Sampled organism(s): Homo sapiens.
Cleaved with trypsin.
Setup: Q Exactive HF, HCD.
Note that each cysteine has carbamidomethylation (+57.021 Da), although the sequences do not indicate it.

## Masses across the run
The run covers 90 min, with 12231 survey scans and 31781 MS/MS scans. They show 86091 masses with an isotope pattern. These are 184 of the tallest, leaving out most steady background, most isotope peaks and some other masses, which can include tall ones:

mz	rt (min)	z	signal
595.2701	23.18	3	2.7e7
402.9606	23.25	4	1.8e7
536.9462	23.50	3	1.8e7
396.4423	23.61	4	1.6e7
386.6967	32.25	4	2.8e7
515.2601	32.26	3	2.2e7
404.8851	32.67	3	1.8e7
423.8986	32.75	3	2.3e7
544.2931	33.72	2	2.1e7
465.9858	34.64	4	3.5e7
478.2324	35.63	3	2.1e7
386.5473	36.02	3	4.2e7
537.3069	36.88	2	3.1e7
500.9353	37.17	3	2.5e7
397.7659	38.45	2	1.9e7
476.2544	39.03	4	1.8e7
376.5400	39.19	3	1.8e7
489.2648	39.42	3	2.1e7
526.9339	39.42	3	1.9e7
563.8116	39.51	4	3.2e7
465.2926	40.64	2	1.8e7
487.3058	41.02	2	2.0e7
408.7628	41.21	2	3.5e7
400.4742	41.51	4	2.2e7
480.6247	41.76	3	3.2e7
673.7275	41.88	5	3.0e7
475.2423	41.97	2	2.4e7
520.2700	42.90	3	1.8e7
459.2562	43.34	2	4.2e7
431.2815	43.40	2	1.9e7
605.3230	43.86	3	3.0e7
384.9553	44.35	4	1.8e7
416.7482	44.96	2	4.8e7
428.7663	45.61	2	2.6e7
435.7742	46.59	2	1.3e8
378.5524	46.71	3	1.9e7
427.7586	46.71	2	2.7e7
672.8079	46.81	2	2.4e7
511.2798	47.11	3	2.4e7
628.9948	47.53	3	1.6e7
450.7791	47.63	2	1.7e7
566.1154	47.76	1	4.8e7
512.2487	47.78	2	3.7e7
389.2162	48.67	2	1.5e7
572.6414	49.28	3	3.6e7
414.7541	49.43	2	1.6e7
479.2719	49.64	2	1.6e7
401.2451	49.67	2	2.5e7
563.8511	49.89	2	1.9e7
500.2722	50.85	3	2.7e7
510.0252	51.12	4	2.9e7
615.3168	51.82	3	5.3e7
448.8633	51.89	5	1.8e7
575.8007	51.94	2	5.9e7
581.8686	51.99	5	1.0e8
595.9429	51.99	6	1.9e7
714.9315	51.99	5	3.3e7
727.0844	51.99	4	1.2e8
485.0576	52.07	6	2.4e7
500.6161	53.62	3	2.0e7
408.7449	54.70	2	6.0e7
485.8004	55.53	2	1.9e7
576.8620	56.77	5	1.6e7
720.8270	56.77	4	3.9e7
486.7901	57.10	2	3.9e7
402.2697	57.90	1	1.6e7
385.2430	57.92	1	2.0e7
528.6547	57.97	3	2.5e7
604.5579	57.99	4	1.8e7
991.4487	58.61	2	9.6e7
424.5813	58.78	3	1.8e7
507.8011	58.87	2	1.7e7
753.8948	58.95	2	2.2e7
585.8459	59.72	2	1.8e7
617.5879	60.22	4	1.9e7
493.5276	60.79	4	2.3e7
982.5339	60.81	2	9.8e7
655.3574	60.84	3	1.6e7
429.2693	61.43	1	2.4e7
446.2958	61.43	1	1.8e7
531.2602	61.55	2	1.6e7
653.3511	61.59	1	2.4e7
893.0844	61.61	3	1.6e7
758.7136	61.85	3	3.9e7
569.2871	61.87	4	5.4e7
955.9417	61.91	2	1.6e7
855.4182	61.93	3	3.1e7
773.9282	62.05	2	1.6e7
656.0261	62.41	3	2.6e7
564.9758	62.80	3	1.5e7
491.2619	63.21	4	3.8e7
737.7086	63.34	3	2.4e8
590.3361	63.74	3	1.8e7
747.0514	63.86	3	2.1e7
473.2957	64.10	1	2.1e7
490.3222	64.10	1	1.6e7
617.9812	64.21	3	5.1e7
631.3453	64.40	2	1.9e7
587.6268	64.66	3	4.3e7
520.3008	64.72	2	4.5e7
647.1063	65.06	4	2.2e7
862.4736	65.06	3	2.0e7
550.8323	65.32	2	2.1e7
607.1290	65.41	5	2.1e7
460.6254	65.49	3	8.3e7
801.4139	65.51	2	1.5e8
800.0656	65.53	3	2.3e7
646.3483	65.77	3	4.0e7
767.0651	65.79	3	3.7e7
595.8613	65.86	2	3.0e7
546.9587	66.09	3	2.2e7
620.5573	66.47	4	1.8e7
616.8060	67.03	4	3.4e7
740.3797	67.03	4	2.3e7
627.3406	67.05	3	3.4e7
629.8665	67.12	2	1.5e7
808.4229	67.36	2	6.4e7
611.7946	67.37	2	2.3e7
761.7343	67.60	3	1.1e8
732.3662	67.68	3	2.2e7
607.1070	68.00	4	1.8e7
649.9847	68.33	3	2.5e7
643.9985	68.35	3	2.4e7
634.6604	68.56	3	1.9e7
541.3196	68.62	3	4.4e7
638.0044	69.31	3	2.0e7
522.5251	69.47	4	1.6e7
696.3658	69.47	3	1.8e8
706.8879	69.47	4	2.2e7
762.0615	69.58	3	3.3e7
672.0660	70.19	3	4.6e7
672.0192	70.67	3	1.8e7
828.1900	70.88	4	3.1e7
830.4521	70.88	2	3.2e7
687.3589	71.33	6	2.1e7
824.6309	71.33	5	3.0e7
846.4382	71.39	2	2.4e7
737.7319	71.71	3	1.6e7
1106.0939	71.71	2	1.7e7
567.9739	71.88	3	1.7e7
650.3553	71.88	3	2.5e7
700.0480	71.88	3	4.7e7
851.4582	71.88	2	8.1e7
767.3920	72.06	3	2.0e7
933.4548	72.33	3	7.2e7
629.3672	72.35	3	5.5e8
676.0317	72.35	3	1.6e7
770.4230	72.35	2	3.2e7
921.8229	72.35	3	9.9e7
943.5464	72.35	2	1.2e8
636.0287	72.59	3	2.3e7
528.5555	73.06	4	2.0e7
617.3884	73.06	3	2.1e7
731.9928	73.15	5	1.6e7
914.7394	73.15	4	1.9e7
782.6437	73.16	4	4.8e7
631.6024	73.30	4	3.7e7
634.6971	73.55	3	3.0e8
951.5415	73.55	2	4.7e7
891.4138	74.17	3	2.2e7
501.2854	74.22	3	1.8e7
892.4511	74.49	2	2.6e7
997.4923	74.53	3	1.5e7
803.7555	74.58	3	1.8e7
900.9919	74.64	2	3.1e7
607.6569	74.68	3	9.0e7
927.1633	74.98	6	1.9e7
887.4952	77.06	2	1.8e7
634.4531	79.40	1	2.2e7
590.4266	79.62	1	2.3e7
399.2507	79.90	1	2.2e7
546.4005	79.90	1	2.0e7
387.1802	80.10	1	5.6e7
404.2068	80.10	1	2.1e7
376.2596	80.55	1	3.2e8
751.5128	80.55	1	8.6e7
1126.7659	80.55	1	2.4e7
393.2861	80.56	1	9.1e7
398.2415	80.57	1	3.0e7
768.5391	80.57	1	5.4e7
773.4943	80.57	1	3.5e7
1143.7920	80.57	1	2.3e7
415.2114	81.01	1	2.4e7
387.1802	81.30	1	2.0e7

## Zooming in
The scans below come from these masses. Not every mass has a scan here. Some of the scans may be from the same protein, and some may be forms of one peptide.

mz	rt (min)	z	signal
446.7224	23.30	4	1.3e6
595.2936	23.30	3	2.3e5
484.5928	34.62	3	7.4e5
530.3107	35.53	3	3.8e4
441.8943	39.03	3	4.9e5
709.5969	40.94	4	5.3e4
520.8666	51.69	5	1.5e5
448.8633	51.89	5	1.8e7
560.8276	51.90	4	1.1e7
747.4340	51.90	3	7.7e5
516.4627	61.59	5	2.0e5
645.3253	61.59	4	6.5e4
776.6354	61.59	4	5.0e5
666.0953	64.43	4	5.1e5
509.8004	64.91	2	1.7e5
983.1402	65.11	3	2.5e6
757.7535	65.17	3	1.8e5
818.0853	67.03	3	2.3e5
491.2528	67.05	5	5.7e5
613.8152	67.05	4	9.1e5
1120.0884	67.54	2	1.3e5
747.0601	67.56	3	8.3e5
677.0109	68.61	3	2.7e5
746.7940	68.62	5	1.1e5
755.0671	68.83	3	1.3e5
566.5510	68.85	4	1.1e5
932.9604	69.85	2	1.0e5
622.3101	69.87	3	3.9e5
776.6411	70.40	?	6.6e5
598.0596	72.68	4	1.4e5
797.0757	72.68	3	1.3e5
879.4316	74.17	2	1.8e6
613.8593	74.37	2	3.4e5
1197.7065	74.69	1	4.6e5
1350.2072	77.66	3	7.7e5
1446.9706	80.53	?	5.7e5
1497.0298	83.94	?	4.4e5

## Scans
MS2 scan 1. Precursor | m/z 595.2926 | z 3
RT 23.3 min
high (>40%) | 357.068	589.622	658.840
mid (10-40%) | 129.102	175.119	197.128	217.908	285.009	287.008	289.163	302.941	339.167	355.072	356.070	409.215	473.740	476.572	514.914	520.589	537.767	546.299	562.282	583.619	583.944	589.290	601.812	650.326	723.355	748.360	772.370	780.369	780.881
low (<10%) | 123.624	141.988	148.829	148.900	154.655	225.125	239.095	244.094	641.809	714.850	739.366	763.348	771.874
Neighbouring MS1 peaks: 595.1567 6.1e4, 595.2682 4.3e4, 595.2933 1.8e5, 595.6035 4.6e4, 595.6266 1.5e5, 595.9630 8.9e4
Candidates, best first: {"(-17.03)-QLNENKQERDKENR": "very high"}
Peak labels:
175.119: y(1)
197.128: a(2)
225.125: b(2)
244.094: NE internal
289.163: y(2)
339.167: b(3)
409.215: y(6)(2+)
473.740: y(7)(2+)
520.589: y(12)(3+)
537.767: y(8)(2+)
546.299: y(4)
562.282: b(9)(2+)
589.290: p-18(3+)
589.622: p-17(3+)
601.812: y(9)(2+)
650.326: y(10)-17(2+)
658.840: y(10)(2+)
714.850: y(11)-17(2+)
723.355: y(11)(2+)
739.366: b(12)-18(2+)
748.360: b(12)(2+)
771.874: y(12)-17(2+)
772.370: y(12)-17(2+) 13C
780.369: y(12)(2+)

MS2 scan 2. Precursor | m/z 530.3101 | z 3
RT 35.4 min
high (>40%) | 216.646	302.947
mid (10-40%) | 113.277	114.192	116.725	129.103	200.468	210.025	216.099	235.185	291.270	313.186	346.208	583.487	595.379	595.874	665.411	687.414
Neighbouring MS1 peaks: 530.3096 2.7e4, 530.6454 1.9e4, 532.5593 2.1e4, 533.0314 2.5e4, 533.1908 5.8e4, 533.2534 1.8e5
Candidates, best first: {"SQPSPVTVKPKPPAR": "low"}
Peak labels:
216.099: b(2)
595.379: y(11)(2+)
665.411: y(6)
687.414: y(13)(2+)

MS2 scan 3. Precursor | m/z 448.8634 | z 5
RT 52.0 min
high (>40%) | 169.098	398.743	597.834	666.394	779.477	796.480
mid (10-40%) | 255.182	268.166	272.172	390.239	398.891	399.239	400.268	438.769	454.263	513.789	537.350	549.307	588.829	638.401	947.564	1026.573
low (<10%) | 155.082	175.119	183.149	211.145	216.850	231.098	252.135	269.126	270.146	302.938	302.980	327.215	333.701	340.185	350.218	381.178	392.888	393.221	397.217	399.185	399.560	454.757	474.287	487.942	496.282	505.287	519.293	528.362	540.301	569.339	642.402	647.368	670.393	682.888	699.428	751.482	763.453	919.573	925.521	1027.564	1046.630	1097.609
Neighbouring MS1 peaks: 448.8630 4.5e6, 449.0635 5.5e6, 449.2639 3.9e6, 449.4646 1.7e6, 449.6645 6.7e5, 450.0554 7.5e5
Candidates, best first: {"GLRPLELPAVPATEPGNKKPR": "very high"}
Peak labels:
155.082: PG internal
169.098: PA internal
175.119: y(1)
183.149: PL-28 internal
211.145: PL internal
231.098: TE internal
252.135: PAT-18 internal
268.166: PAV internal
269.126: PGN internal
270.146: PAT internal
272.172: y(2)
327.215: b(3)
333.701: b(6)(2+)
340.185: PLE internal
350.218: y(6)(2+)
390.239: b(7)(2+)
397.217: PGNK internal
398.743: y(7)(2+)
398.891: y(11)(3+)
399.185: PATE internal
400.268: y(3)
438.769: b(8)(2+)
454.263: y(8)-18(2+)
474.287: b(9)(2+)
487.942: y(14)(3+)
513.789: y(9)(2+)
528.362: y(4)
537.350: b(5)
540.301: y(10)-18(2+)
549.307: y(10)(2+)
588.829: y(11)-18(2+)
597.834: y(11)(2+)
638.401: a(6)
642.402: y(5)
647.368: y(12)(2+)
666.394: b(6)
682.888: y(13)(2+)
699.428: y(6)
751.482: a(7)
779.477: b(7)
796.480: y(7)
919.573: a(9)
925.521: y(8)
947.564: b(9)
1026.573: y(9)
1046.630: b(10)
1097.609: y(10)

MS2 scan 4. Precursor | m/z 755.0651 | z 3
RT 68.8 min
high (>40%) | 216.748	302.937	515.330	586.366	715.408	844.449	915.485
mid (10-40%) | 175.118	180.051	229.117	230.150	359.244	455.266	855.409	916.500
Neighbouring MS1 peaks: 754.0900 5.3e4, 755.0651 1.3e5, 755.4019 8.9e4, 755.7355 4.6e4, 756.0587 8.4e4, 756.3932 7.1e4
Candidates, best first: {"TKYLKDLVEEEAEEAGVALR": "high"}
Peak labels:
175.118: y(1)
229.117: DL internal
230.150: b(2)
359.244: y(3)
515.330: y(5)
586.366: y(6)
715.408: y(7)
844.449: y(8)
915.485: y(9)

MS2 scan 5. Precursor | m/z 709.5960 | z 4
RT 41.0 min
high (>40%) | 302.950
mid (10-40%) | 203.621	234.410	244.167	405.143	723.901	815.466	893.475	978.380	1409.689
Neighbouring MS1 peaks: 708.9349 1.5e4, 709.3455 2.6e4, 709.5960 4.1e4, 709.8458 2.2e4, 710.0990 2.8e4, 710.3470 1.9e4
Candidates, best first: {"VTQQEKTPPPRPSPLEAGSDGCEEPK via the M+1 peak": "low"}
Peak labels:
244.167: y(2)
723.901: b(13)(2+)
893.475: b(16)(2+)
978.380: y(9)

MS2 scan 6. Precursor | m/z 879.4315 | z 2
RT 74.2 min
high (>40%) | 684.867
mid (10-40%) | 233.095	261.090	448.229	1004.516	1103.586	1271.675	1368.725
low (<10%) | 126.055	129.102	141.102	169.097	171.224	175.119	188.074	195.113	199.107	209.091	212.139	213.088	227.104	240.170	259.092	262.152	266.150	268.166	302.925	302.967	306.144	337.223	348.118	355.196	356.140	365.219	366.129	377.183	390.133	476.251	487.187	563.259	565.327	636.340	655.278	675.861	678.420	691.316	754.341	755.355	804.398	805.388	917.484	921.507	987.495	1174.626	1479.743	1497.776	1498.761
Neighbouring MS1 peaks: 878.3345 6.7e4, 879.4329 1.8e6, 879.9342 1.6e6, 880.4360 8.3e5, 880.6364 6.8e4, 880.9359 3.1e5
Candidates, best first: {"MEEPPAVSLLQDWSR": "very high"}
Peak labels:
141.102: PA-28 internal
169.097: PA internal
175.119: y(1)
195.113: PP internal
199.107: EP-28 internal
209.091: EP-18 internal
227.104: EP internal
233.095: a(2)
259.092: EE internal
261.090: b(2)
262.152: y(2)
266.150: PPA internal
268.166: PAV internal
355.196: PAVS internal
365.219: PPAV internal
390.133: b(3)
448.229: y(3)
487.187: b(4)
563.259: y(4)
636.340: y(11)(2+)
655.278: b(6)
675.861: y(12)-18(2+)
684.867: y(12)(2+)
691.316: y(5)
754.341: b(7)
804.398: y(6)
805.388: y(14)-17(2+)
917.484: y(7)
987.495: y(8)-17
1004.516: y(8)
1103.586: y(9)
1174.626: y(10)
1271.675: y(11)
1368.725: y(12)
1479.743: y(13)-18
1497.776: y(13)

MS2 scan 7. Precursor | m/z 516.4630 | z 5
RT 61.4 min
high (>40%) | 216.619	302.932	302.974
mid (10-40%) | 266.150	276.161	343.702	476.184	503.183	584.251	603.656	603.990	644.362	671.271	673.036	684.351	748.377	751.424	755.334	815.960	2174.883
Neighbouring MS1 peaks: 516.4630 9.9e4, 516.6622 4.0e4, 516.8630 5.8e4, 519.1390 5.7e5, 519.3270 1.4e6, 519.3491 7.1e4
Candidates, best first: {"M(+15.99)EEPPAVSLLQDWSRHPQGTKR": "high"}
Peak labels:
266.150: PPA internal
343.702: y(6)(2+)
503.183: b(4)
603.656: y(15)(3+)
603.990: y(15)(3+) 13C
671.271: b(6)
684.351: y(11)(2+)
748.377: y(12)(2+)

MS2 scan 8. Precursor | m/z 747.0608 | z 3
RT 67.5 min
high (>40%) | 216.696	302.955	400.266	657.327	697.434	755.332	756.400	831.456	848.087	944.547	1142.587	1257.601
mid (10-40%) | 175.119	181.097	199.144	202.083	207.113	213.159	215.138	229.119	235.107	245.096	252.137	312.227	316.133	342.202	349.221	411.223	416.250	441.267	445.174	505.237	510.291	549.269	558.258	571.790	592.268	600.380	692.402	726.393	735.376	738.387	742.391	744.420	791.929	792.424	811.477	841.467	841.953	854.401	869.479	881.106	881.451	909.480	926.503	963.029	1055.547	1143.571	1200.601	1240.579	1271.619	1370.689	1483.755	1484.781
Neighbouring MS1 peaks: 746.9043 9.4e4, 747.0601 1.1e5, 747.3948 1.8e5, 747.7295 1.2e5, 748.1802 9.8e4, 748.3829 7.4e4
Candidates, best first: {"M(+15.99)PAEIVVLLDSEDNPSLPKR": "very high"}
Peak labels:
175.119: y(1)
181.097: b(2)-64
199.144: VV internal
213.159: IV internal
229.119: LD internal
245.096: b(2)
312.227: IVV internal
316.133: b(3)
342.202: EIV internal
349.221: y(6)(2+)
400.266: y(3)
411.223: PAEI internal
441.267: EIVV internal
445.174: b(4)
510.291: PAEIV internal
558.258: b(5)
571.790: y(10)(2+)
600.380: y(5)
657.327: b(6)
697.434: y(6)
738.387: b(7)-18
742.391: y(13)(2+)
756.400: b(7)
791.929: y(14)(2+)
792.424: y(14)(2+) 13C
811.477: y(7)
869.479: b(8)
909.480: y(8)-17
926.503: y(8)
1055.547: y(9)
1142.587: y(10)
1240.579: y(11)-17
1257.601: y(11)
1370.689: y(12)
Likely co-fragmented peptide: SFSNIISTLNPTAK [z=2] - b(2) 235.107, y(4) 416.250, b(5) 549.269, y(7) 744.420, y(8) 831.456

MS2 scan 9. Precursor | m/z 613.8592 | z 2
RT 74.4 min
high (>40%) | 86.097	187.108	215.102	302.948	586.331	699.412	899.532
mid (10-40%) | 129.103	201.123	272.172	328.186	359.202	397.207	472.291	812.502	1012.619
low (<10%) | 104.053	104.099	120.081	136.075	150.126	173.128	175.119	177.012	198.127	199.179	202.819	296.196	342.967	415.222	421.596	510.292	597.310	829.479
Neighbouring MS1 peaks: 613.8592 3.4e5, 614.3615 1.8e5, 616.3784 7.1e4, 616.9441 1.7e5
Candidates, best first: {"DVLSLLNLSPR": "very high"}
Peak labels:
86.097: imm(L/I)
173.128: LS-28 internal
175.119: y(1)
187.108: a(2)
201.123: LS internal
215.102: b(2)
272.172: y(2)
328.186: b(3)
359.202: y(3)
397.207: b(4)-18
415.222: b(4)
472.291: y(4)
510.292: b(5)-18
586.331: y(5)
699.412: y(6)
812.502: y(7)
899.532: y(8)
1012.619: y(9)

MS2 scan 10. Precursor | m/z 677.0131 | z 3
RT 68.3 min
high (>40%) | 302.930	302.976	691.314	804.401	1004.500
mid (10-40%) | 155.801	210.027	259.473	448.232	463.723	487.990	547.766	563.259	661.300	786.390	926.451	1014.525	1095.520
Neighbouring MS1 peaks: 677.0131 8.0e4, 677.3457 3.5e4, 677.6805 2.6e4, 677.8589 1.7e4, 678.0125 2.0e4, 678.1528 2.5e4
Compared with scan 6, the neutral mass is about 271.17 Da heavier. Shared peaks include scan 6's y(3), y(4), y(5), y(6) and y(8). Moved by the same mass: scan 6's b(3) to 661.300 (b(5) here), b(6) to 926.451 (b(8) here).
Candidates, best first: {"VRM(+15.99)EEPPAVSLLQDWSR": "high"}
Peak labels:
448.232: y(3)
463.723: b(8)(2+)
547.766: b(10)-18(2+)
563.259: y(4)
661.300: b(5)
691.314: y(5)
786.390: y(6)-18
804.401: y(6)
926.451: b(8)
1004.500: y(8)
1095.520: b(10)-17

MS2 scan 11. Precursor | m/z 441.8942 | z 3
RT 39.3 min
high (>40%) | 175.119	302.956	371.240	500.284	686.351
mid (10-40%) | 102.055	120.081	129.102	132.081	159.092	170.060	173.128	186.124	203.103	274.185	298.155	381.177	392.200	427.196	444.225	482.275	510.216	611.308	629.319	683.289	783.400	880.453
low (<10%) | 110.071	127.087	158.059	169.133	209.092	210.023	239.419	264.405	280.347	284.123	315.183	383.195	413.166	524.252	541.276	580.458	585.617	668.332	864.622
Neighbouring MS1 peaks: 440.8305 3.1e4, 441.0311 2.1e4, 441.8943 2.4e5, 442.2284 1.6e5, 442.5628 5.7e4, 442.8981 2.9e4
Candidates, best first: {"WKEPPGEEPVR": "very high"}
Peak labels:
102.055: imm(E)
159.092: imm(W)
175.119: y(1)
186.124: y(3)(2+)
274.185: y(2)
284.123: PGE internal
298.155: b(2)-17
315.183: b(2)
371.240: y(3)
381.177: EPPG internal
383.195: y(7)-18(2+)
392.200: y(7)(2+)
413.166: PGEE internal
427.196: b(3)-17
444.225: b(3)
482.275: y(4)-18
500.284: y(4)
510.216: PPGEE internal
524.252: b(4)-17
541.276: b(4)
611.308: y(5)-18
629.319: y(5)
668.332: y(6)-18
686.351: y(6)
783.400: y(7)
880.453: y(8)

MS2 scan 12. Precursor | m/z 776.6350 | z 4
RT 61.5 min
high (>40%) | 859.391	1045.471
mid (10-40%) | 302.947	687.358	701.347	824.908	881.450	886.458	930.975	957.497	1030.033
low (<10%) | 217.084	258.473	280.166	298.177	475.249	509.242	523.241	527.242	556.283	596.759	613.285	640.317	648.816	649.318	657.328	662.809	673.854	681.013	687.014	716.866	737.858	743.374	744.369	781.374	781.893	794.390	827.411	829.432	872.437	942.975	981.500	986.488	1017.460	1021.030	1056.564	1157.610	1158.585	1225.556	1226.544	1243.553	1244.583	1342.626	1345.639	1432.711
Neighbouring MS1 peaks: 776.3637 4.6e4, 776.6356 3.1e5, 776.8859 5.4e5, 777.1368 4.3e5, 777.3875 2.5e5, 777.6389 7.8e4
Candidates, best first: {"RVGAGDTSDWPTVLSESSTTVAGKPEKGN(+0.98)GV": "high"}
Peak labels:
280.166: PTV-18 internal
298.177: PTV internal
475.249: y(5)
523.241: b(10)(2+)
527.242: PEKGN(+0.98) internal
556.283: b(6)
613.285: b(12)-18(2+)
640.317: b(7)-17
657.328: b(7)
662.809: b(13)-18(2+)
687.014: y(21)(3+)
701.347: y(7)
716.866: y(15)(2+)
744.369: b(8)
781.374: y(16)(2+)
824.908: y(17)(2+)
827.411: b(16)-18(2+)
829.432: y(8)
859.391: b(9)
872.437: y(18)-18(2+)
881.450: y(18)(2+)
886.458: y(9)
930.975: y(19)(2+)
957.497: y(10)
981.500: y(20)(2+)
1021.030: y(21)-18(2+)
1030.033: y(21)(2+)
1045.471: b(10)
1056.564: y(11)
1157.610: y(12)
1225.556: b(12)-18
1226.544: b(12)-17
1243.553: b(12)
1342.626: b(13)
1432.711: y(15)

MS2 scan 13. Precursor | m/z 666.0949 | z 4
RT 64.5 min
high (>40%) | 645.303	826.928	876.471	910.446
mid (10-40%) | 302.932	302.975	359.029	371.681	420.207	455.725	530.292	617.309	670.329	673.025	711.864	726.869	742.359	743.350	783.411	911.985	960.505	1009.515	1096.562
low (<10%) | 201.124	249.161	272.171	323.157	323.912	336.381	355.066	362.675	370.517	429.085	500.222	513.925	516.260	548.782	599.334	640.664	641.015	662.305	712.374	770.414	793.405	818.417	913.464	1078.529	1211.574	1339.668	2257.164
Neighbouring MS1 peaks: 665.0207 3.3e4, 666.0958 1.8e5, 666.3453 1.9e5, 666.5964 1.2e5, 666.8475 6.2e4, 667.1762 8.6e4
Candidates, best first: {"VRMEEPPAVSLLQDWSRHPQGTK": "very high"}
Peak labels:
201.124: SL internal
323.157: b(5)(2+)
362.675: b(6)-18(2+)
371.681: b(6)(2+)
420.207: b(7)(2+)
455.725: b(8)(2+)
516.260: b(4)
530.292: y(5)
548.782: b(10)(2+)
617.309: a(5)
640.664: y(17)(3+)
645.303: b(5)
670.329: y(11)(2+)
673.025: y(18)(3+)
726.869: y(12)(2+)
742.359: b(6)
783.411: b(14)(2+)
818.417: y(14)-17(2+)
826.928: y(14)(2+)
876.471: y(15)(2+)
910.446: b(8)
911.985: y(16)(2+)
960.505: y(17)(2+)
1009.515: b(9)
1078.529: b(10)-18
1096.562: b(10)
1211.574: y(10)
1339.668: y(11)
2257.164: y(20)-18

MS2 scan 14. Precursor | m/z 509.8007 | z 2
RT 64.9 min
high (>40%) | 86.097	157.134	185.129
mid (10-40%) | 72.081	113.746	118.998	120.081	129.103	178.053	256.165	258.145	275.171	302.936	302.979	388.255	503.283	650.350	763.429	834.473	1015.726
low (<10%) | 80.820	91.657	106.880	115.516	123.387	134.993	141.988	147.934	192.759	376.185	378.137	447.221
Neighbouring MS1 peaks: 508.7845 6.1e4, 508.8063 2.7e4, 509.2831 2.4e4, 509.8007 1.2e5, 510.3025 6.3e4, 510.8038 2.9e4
Candidates, best first: {"ALALFDIQK": "very high"}
Peak labels:
86.097: imm(L/I)
120.081: imm(F)
129.103: y(1)-18
157.134: a(2)
185.129: b(2)
256.165: b(3)
258.145: y(2)-17
275.171: y(2)
376.185: LFD internal
388.255: y(3)
447.221: ALFD internal
503.283: y(4)
650.350: y(5)
763.429: y(6)
834.473: y(7)

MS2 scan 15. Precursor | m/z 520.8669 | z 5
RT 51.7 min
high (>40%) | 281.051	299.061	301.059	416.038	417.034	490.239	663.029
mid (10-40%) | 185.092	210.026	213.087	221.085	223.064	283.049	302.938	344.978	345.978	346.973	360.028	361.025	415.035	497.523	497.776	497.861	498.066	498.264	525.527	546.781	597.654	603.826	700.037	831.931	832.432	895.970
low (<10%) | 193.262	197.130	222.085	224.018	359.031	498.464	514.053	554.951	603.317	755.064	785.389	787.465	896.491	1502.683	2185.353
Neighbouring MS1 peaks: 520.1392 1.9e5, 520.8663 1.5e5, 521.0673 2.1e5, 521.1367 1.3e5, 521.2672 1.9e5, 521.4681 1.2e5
Candidates, best first: {"DPGNTEPVKAKEELIFHCGFRR": "high"}
Peak labels:
185.092: a(2)
213.087: b(2)
490.239: y(7)(2+)
497.861: y(21)(5+)
498.066: y(21)(5+) 13C
498.264: y(21)(5+) 13C2
498.464: y(21)(5+) 13C3
546.781: y(8)(2+)
554.951: y(13)(3+)
597.654: y(14)(3+)
603.317: y(9)(2+)
663.029: y(16)(3+)
831.931: y(13)(2+)
832.432: y(13)(2+) 13C
895.970: y(14)(2+)

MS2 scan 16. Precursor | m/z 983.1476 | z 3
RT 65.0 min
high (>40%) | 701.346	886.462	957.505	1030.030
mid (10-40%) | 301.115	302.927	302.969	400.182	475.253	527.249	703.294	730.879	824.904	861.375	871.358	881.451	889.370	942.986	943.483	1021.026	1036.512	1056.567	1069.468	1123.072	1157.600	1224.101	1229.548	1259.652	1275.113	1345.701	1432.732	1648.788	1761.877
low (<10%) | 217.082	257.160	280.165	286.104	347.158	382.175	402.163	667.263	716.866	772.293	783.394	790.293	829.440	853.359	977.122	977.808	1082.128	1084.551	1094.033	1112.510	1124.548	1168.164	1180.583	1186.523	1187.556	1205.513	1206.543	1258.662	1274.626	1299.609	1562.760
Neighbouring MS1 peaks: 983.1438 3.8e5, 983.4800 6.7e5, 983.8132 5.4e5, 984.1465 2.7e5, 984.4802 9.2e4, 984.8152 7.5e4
Compared with scan 12, the neutral mass is about 156.09 Da lighter. Recurring here: that scan's y(10), y(11), y(12), y(15), y(15)(2+), y(17)(2+), y(18)(2+) and y(21)(2+). Shifted by that mass: scan 12's b(6) to 400.182 (b(5) here), b(9) to 703.294 (b(8) here), b(10) to 889.370 (b(9) here), b(13) to 1186.523 (b(12) here).
Candidates, best first: {"VGAGDTSDWPTVLSESSTTVAGKPEKGN(+0.98)GV": "high"}
Peak labels:
217.082: DT internal
257.160: AGK internal
301.115: GAGD internal
347.158: y(4)
382.175: b(5)-18
400.182: b(5)
475.253: y(5)
527.249: PEKGN(+0.98) internal
701.346: y(7)
703.294: b(8)
716.866: y(15)(2+)
824.904: y(17)(2+)
829.440: y(8)
861.375: a(9)
871.358: b(9)-18
881.451: y(18)(2+)
886.462: y(9)
889.370: b(9)
957.505: y(10)
1021.026: y(21)-18(2+)
1030.030: y(21)(2+)
1056.567: y(11)
1069.468: b(11)-18
1123.072: y(22)(2+)
1157.600: y(12)
1180.583: y(23)(2+)
1186.523: b(12)
1224.101: y(24)(2+)
1258.662: y(13)
1274.626: y(25)(2+)
1299.609: b(13)
1345.701: y(14)
1432.732: y(15)
1648.788: y(17)
1761.877: y(18)

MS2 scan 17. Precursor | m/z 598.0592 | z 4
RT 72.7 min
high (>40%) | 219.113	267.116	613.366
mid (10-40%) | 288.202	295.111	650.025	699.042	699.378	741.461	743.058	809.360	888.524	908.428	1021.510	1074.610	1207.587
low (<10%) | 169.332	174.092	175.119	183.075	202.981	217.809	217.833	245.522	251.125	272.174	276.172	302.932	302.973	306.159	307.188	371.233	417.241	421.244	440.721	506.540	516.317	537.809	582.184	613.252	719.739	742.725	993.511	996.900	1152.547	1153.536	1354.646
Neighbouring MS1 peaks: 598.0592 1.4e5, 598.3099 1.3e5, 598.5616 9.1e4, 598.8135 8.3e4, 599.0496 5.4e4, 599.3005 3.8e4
Candidates, best first: {"YMFFNREDVLWFKPVELR": "very high"}
Peak labels:
175.119: y(1)
267.116: a(2)
276.172: FK internal
288.202: y(2)
295.111: b(2)
307.188: y(5)(2+)
371.233: y(6)(2+)
417.241: y(3)
516.317: y(4)
537.809: y(8)(2+)
613.366: y(5)
650.025: y(15)(3+)
699.042: y(16)(3+)
699.378: y(16)(3+) 13C
741.461: y(6)
742.725: y(17)(3+)
743.058: y(17)(3+) 13C
888.524: y(7)
1074.610: y(8)

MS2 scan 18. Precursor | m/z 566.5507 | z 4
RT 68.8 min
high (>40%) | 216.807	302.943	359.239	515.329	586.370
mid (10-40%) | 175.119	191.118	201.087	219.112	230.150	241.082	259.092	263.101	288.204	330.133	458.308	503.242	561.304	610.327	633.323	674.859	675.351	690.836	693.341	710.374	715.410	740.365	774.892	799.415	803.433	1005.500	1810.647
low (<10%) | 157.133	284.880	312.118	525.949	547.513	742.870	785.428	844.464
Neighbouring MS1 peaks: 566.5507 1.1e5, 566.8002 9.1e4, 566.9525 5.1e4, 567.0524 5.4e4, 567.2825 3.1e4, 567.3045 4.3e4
The same neutral mass as scan 4, at another charge and at about the same time. The peaks in common include that scan's b(2), y(1), y(3), y(5), y(6), y(7) and y(8).
Candidates, best first: {"TKYLKDLVEEEAEEAGVALR": "very high"}
Peak labels:
175.119: y(1)
201.087: EA internal
230.150: b(2)
241.082: EE-18 internal
259.092: EE internal
288.204: y(2)
359.239: y(3)
458.308: y(4)
515.329: y(5)
586.370: y(6)
610.327: b(10)(2+)
674.859: b(11)(2+)
710.374: b(12)(2+)
715.410: y(7)
774.892: b(13)(2+)
844.464: y(8)

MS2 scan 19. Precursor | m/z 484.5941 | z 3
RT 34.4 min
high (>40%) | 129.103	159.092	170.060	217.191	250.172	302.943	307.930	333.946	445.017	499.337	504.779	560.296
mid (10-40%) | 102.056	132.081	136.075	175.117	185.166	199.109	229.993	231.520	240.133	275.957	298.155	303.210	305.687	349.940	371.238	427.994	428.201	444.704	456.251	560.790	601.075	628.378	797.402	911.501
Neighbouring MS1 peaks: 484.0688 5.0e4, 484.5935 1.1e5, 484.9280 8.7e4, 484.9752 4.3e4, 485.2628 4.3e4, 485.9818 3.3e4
Against scan 11, this peptide measures about 128.10 Da heavier. Shifted by that mass, divided by the ion's charge: that scan's y(1) to 303.210 (y(2) here), y(3) to 499.337 (y(4) here), y(3)(2+) to 250.172 (y(4)(2+) here), y(4) to 628.378 (y(5) here), y(7) to 911.501 (y(8) here).
Candidates, best first: {"WKEPPGEEPVRK": "high"}
Peak labels:
102.056: imm(E)
129.103: y(1)-18
159.092: imm(W)
250.172: y(4)(2+)
298.155: b(2)-17
303.210: y(2)
305.687: y(5)-18(2+)
456.251: y(8)(2+)
499.337: y(4)
504.779: y(9)(2+)
560.296: y(10)-18(2+)
560.790: y(10)-17(2+)
628.378: y(5)
911.501: y(8)

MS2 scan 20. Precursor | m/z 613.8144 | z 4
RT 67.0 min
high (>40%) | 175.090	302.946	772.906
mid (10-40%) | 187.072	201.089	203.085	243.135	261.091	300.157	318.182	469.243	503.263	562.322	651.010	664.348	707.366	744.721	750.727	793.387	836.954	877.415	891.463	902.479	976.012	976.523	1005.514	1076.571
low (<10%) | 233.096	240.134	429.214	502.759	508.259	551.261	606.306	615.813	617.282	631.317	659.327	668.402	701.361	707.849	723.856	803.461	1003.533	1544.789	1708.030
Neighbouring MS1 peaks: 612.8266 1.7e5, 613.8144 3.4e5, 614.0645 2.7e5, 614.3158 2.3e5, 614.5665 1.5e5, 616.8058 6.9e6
Candidates, best first: {"AMEGIFMKPSELLKAEAHHAEL": "high"}
Peak labels:
175.090: a(2)
187.072: EG internal
201.089: AE internal
203.085: b(2)
233.096: ME-28 internal
243.135: y(2)-18
261.091: ME internal
300.157: EGI internal
318.182: GIF internal
469.243: y(4)
503.263: y(9)(2+)
606.306: y(5)
651.010: y(17)(3+)
659.327: y(6)-18
668.402: PSELLK internal
750.727: y(20)(3+)
772.906: y(14)(2+)
836.954: y(15)(2+)
877.415: y(8)
902.479: y(16)(2+)
976.012: y(17)(2+)
1005.514: y(9)
1544.789: y(14)

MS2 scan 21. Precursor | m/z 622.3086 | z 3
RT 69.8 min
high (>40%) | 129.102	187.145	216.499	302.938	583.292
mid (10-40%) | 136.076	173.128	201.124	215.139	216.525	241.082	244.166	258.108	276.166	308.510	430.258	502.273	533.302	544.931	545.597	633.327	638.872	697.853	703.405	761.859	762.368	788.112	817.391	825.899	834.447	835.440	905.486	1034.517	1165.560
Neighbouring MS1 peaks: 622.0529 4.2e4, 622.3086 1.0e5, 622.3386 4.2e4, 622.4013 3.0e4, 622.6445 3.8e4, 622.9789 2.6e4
Candidates, best first: {"TLQEEVMEAMGIKETR": "very high"}
Peak labels:
187.145: a(2)
215.139: b(2)
258.108: QE internal
276.166: y(2)
533.302: y(4)
583.292: y(10)(2+)
703.405: y(6)
761.859: y(13)(2+)
762.368: y(13)(2+) 13C
817.391: y(14)-17(2+)
825.899: y(14)(2+)
834.447: y(7)
905.486: y(8)
1034.517: y(9)
1165.560: y(10)

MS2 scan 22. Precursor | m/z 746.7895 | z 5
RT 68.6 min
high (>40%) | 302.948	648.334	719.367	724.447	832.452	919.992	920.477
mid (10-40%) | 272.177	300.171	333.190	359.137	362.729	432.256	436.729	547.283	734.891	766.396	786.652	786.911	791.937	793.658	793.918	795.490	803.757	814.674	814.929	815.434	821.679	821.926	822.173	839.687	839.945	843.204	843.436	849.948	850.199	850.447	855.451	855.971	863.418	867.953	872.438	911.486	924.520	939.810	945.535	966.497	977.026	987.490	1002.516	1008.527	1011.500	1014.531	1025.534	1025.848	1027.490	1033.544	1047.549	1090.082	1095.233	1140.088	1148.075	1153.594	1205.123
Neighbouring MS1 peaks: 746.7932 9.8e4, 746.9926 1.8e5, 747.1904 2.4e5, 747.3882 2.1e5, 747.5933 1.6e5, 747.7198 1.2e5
Candidates, best first: {"IWQYVYSKDQLQTFSEEHPVLLTEAPLNPRK": "low"}
Peak labels:
272.177: a(2)
300.171: b(2)
362.729: y(6)(2+)
724.447: y(6)
795.490: y(7)
924.520: y(8)
1008.527: y(9)-17
1153.594: y(20)(2+)

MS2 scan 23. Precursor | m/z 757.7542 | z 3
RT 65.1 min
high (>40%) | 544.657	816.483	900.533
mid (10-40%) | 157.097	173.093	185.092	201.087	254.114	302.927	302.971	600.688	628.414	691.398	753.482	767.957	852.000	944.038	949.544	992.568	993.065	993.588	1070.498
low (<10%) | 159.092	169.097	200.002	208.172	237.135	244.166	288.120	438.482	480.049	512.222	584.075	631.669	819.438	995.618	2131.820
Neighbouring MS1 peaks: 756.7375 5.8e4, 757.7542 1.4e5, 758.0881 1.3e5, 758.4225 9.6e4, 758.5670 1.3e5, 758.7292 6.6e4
Candidates, best first: {"AESPSPAPPPGLRGTLDLQVIR": "high"}
Peak labels:
157.097: SP-28 internal
169.097: PA internal
173.093: a(2)
185.092: SP internal
201.087: b(2)
288.120: b(3)
628.414: y(5)
767.957: y(14)(2+)
816.483: y(15)(2+)
852.000: y(16)(2+)
900.533: y(17)(2+)
944.038: y(18)(2+)
992.568: y(19)(2+)
993.065: y(19)(2+) 13C

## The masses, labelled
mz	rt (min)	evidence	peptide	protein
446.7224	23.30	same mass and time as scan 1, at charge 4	(-17.03)-QLNENKQERDKENR	U2AF2
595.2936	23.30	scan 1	(-17.03)-QLNENKQERDKENR	U2AF2
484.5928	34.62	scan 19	WKEPPGEEPVRK	SPINDOC
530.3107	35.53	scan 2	SQPSPVTVKPKPPAR (uncertain)	TTC28, if the peptide is right
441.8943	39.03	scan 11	WKEPPGEEPVR	SPINDOC
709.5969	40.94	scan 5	VTQQEKTPPPRPSPLEAGSDGCEEPK via the M+1 peak (uncertain)	SPINDOC, if the peptide is right
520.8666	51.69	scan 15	DPGNTEPVKAKEELIFHCGFRR	TSR1
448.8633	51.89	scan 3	GLRPLELPAVPATEPGNKKPR	SPINDOC
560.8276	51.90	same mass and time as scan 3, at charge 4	GLRPLELPAVPATEPGNKKPR	SPINDOC
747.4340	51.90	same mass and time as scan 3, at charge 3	GLRPLELPAVPATEPGNKKPR	SPINDOC
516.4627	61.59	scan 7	M(+15.99)EEPPAVSLLQDWSRHPQGTKR	SPINDOC
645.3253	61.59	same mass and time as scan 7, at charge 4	M(+15.99)EEPPAVSLLQDWSRHPQGTKR	SPINDOC
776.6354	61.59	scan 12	RVGAGDTSDWPTVLSESSTTVAGKPEKGN(+0.98)GV	SPINDOC
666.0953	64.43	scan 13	VRMEEPPAVSLLQDWSRHPQGTK	SPINDOC
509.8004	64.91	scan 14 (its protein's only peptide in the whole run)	ALALFDIQK	ZNF8 (rests on one peptide)
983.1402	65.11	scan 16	VGAGDTSDWPTVLSESSTTVAGKPEKGN(+0.98)GV	SPINDOC
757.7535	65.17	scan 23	AESPSPAPPPGLRGTLDLQVIR	SPINDOC
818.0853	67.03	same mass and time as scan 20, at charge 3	AMEGIFMKPSELLKAEAHHAEL	SDF2
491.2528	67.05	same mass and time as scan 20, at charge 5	AMEGIFMKPSELLKAEAHHAEL	SDF2
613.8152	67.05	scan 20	AMEGIFMKPSELLKAEAHHAEL	SDF2
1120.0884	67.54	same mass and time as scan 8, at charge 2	M(+15.99)PAEIVVLLDSEDNPSLPKR	SPINDOC
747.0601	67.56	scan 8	M(+15.99)PAEIVVLLDSEDNPSLPKR	SPINDOC
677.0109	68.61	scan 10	VRM(+15.99)EEPPAVSLLQDWSR	SPINDOC
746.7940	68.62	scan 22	IWQYVYSKDQLQTFSEEHPVLLTEAPLNPRK (uncertain)	ACTR1A, if the peptide is right
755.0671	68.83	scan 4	TKYLKDLVEEEAEEAGVALR	IRAK1
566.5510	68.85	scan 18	TKYLKDLVEEEAEEAGVALR	IRAK1
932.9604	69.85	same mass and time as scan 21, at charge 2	TLQEEVMEAMGIKETR	MRPL24
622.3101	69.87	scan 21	TLQEEVMEAMGIKETR	MRPL24
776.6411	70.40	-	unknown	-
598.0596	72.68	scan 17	YMFFNREDVLWFKPVELR	TSR1
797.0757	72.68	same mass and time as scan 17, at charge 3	YMFFNREDVLWFKPVELR	TSR1
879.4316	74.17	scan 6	MEEPPAVSLLQDWSR	SPINDOC
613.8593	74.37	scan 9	DVLSLLNLSPR	TTC28
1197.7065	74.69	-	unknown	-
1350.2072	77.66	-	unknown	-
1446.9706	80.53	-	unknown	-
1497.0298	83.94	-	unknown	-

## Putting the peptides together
- Scans 3, 6, 7, 8, 10, 11, 12, 13, 16, 19 and 23: 11 peptides of Spindlin interactor and repressor of chromatin-binding protein (SPINDOC, Q9BUA3). These scans cover residues 171-190, 195-215, 219-230 and 306-381 of its 381 residues. Scan 5 may belong here too.
- Scans 15 and 17: 2 peptides of Pre-rRNA-processing protein TSR1 homolog (TSR1, Q2NL82). These scans cover residues 601-622 and 715-732 of its 804 residues.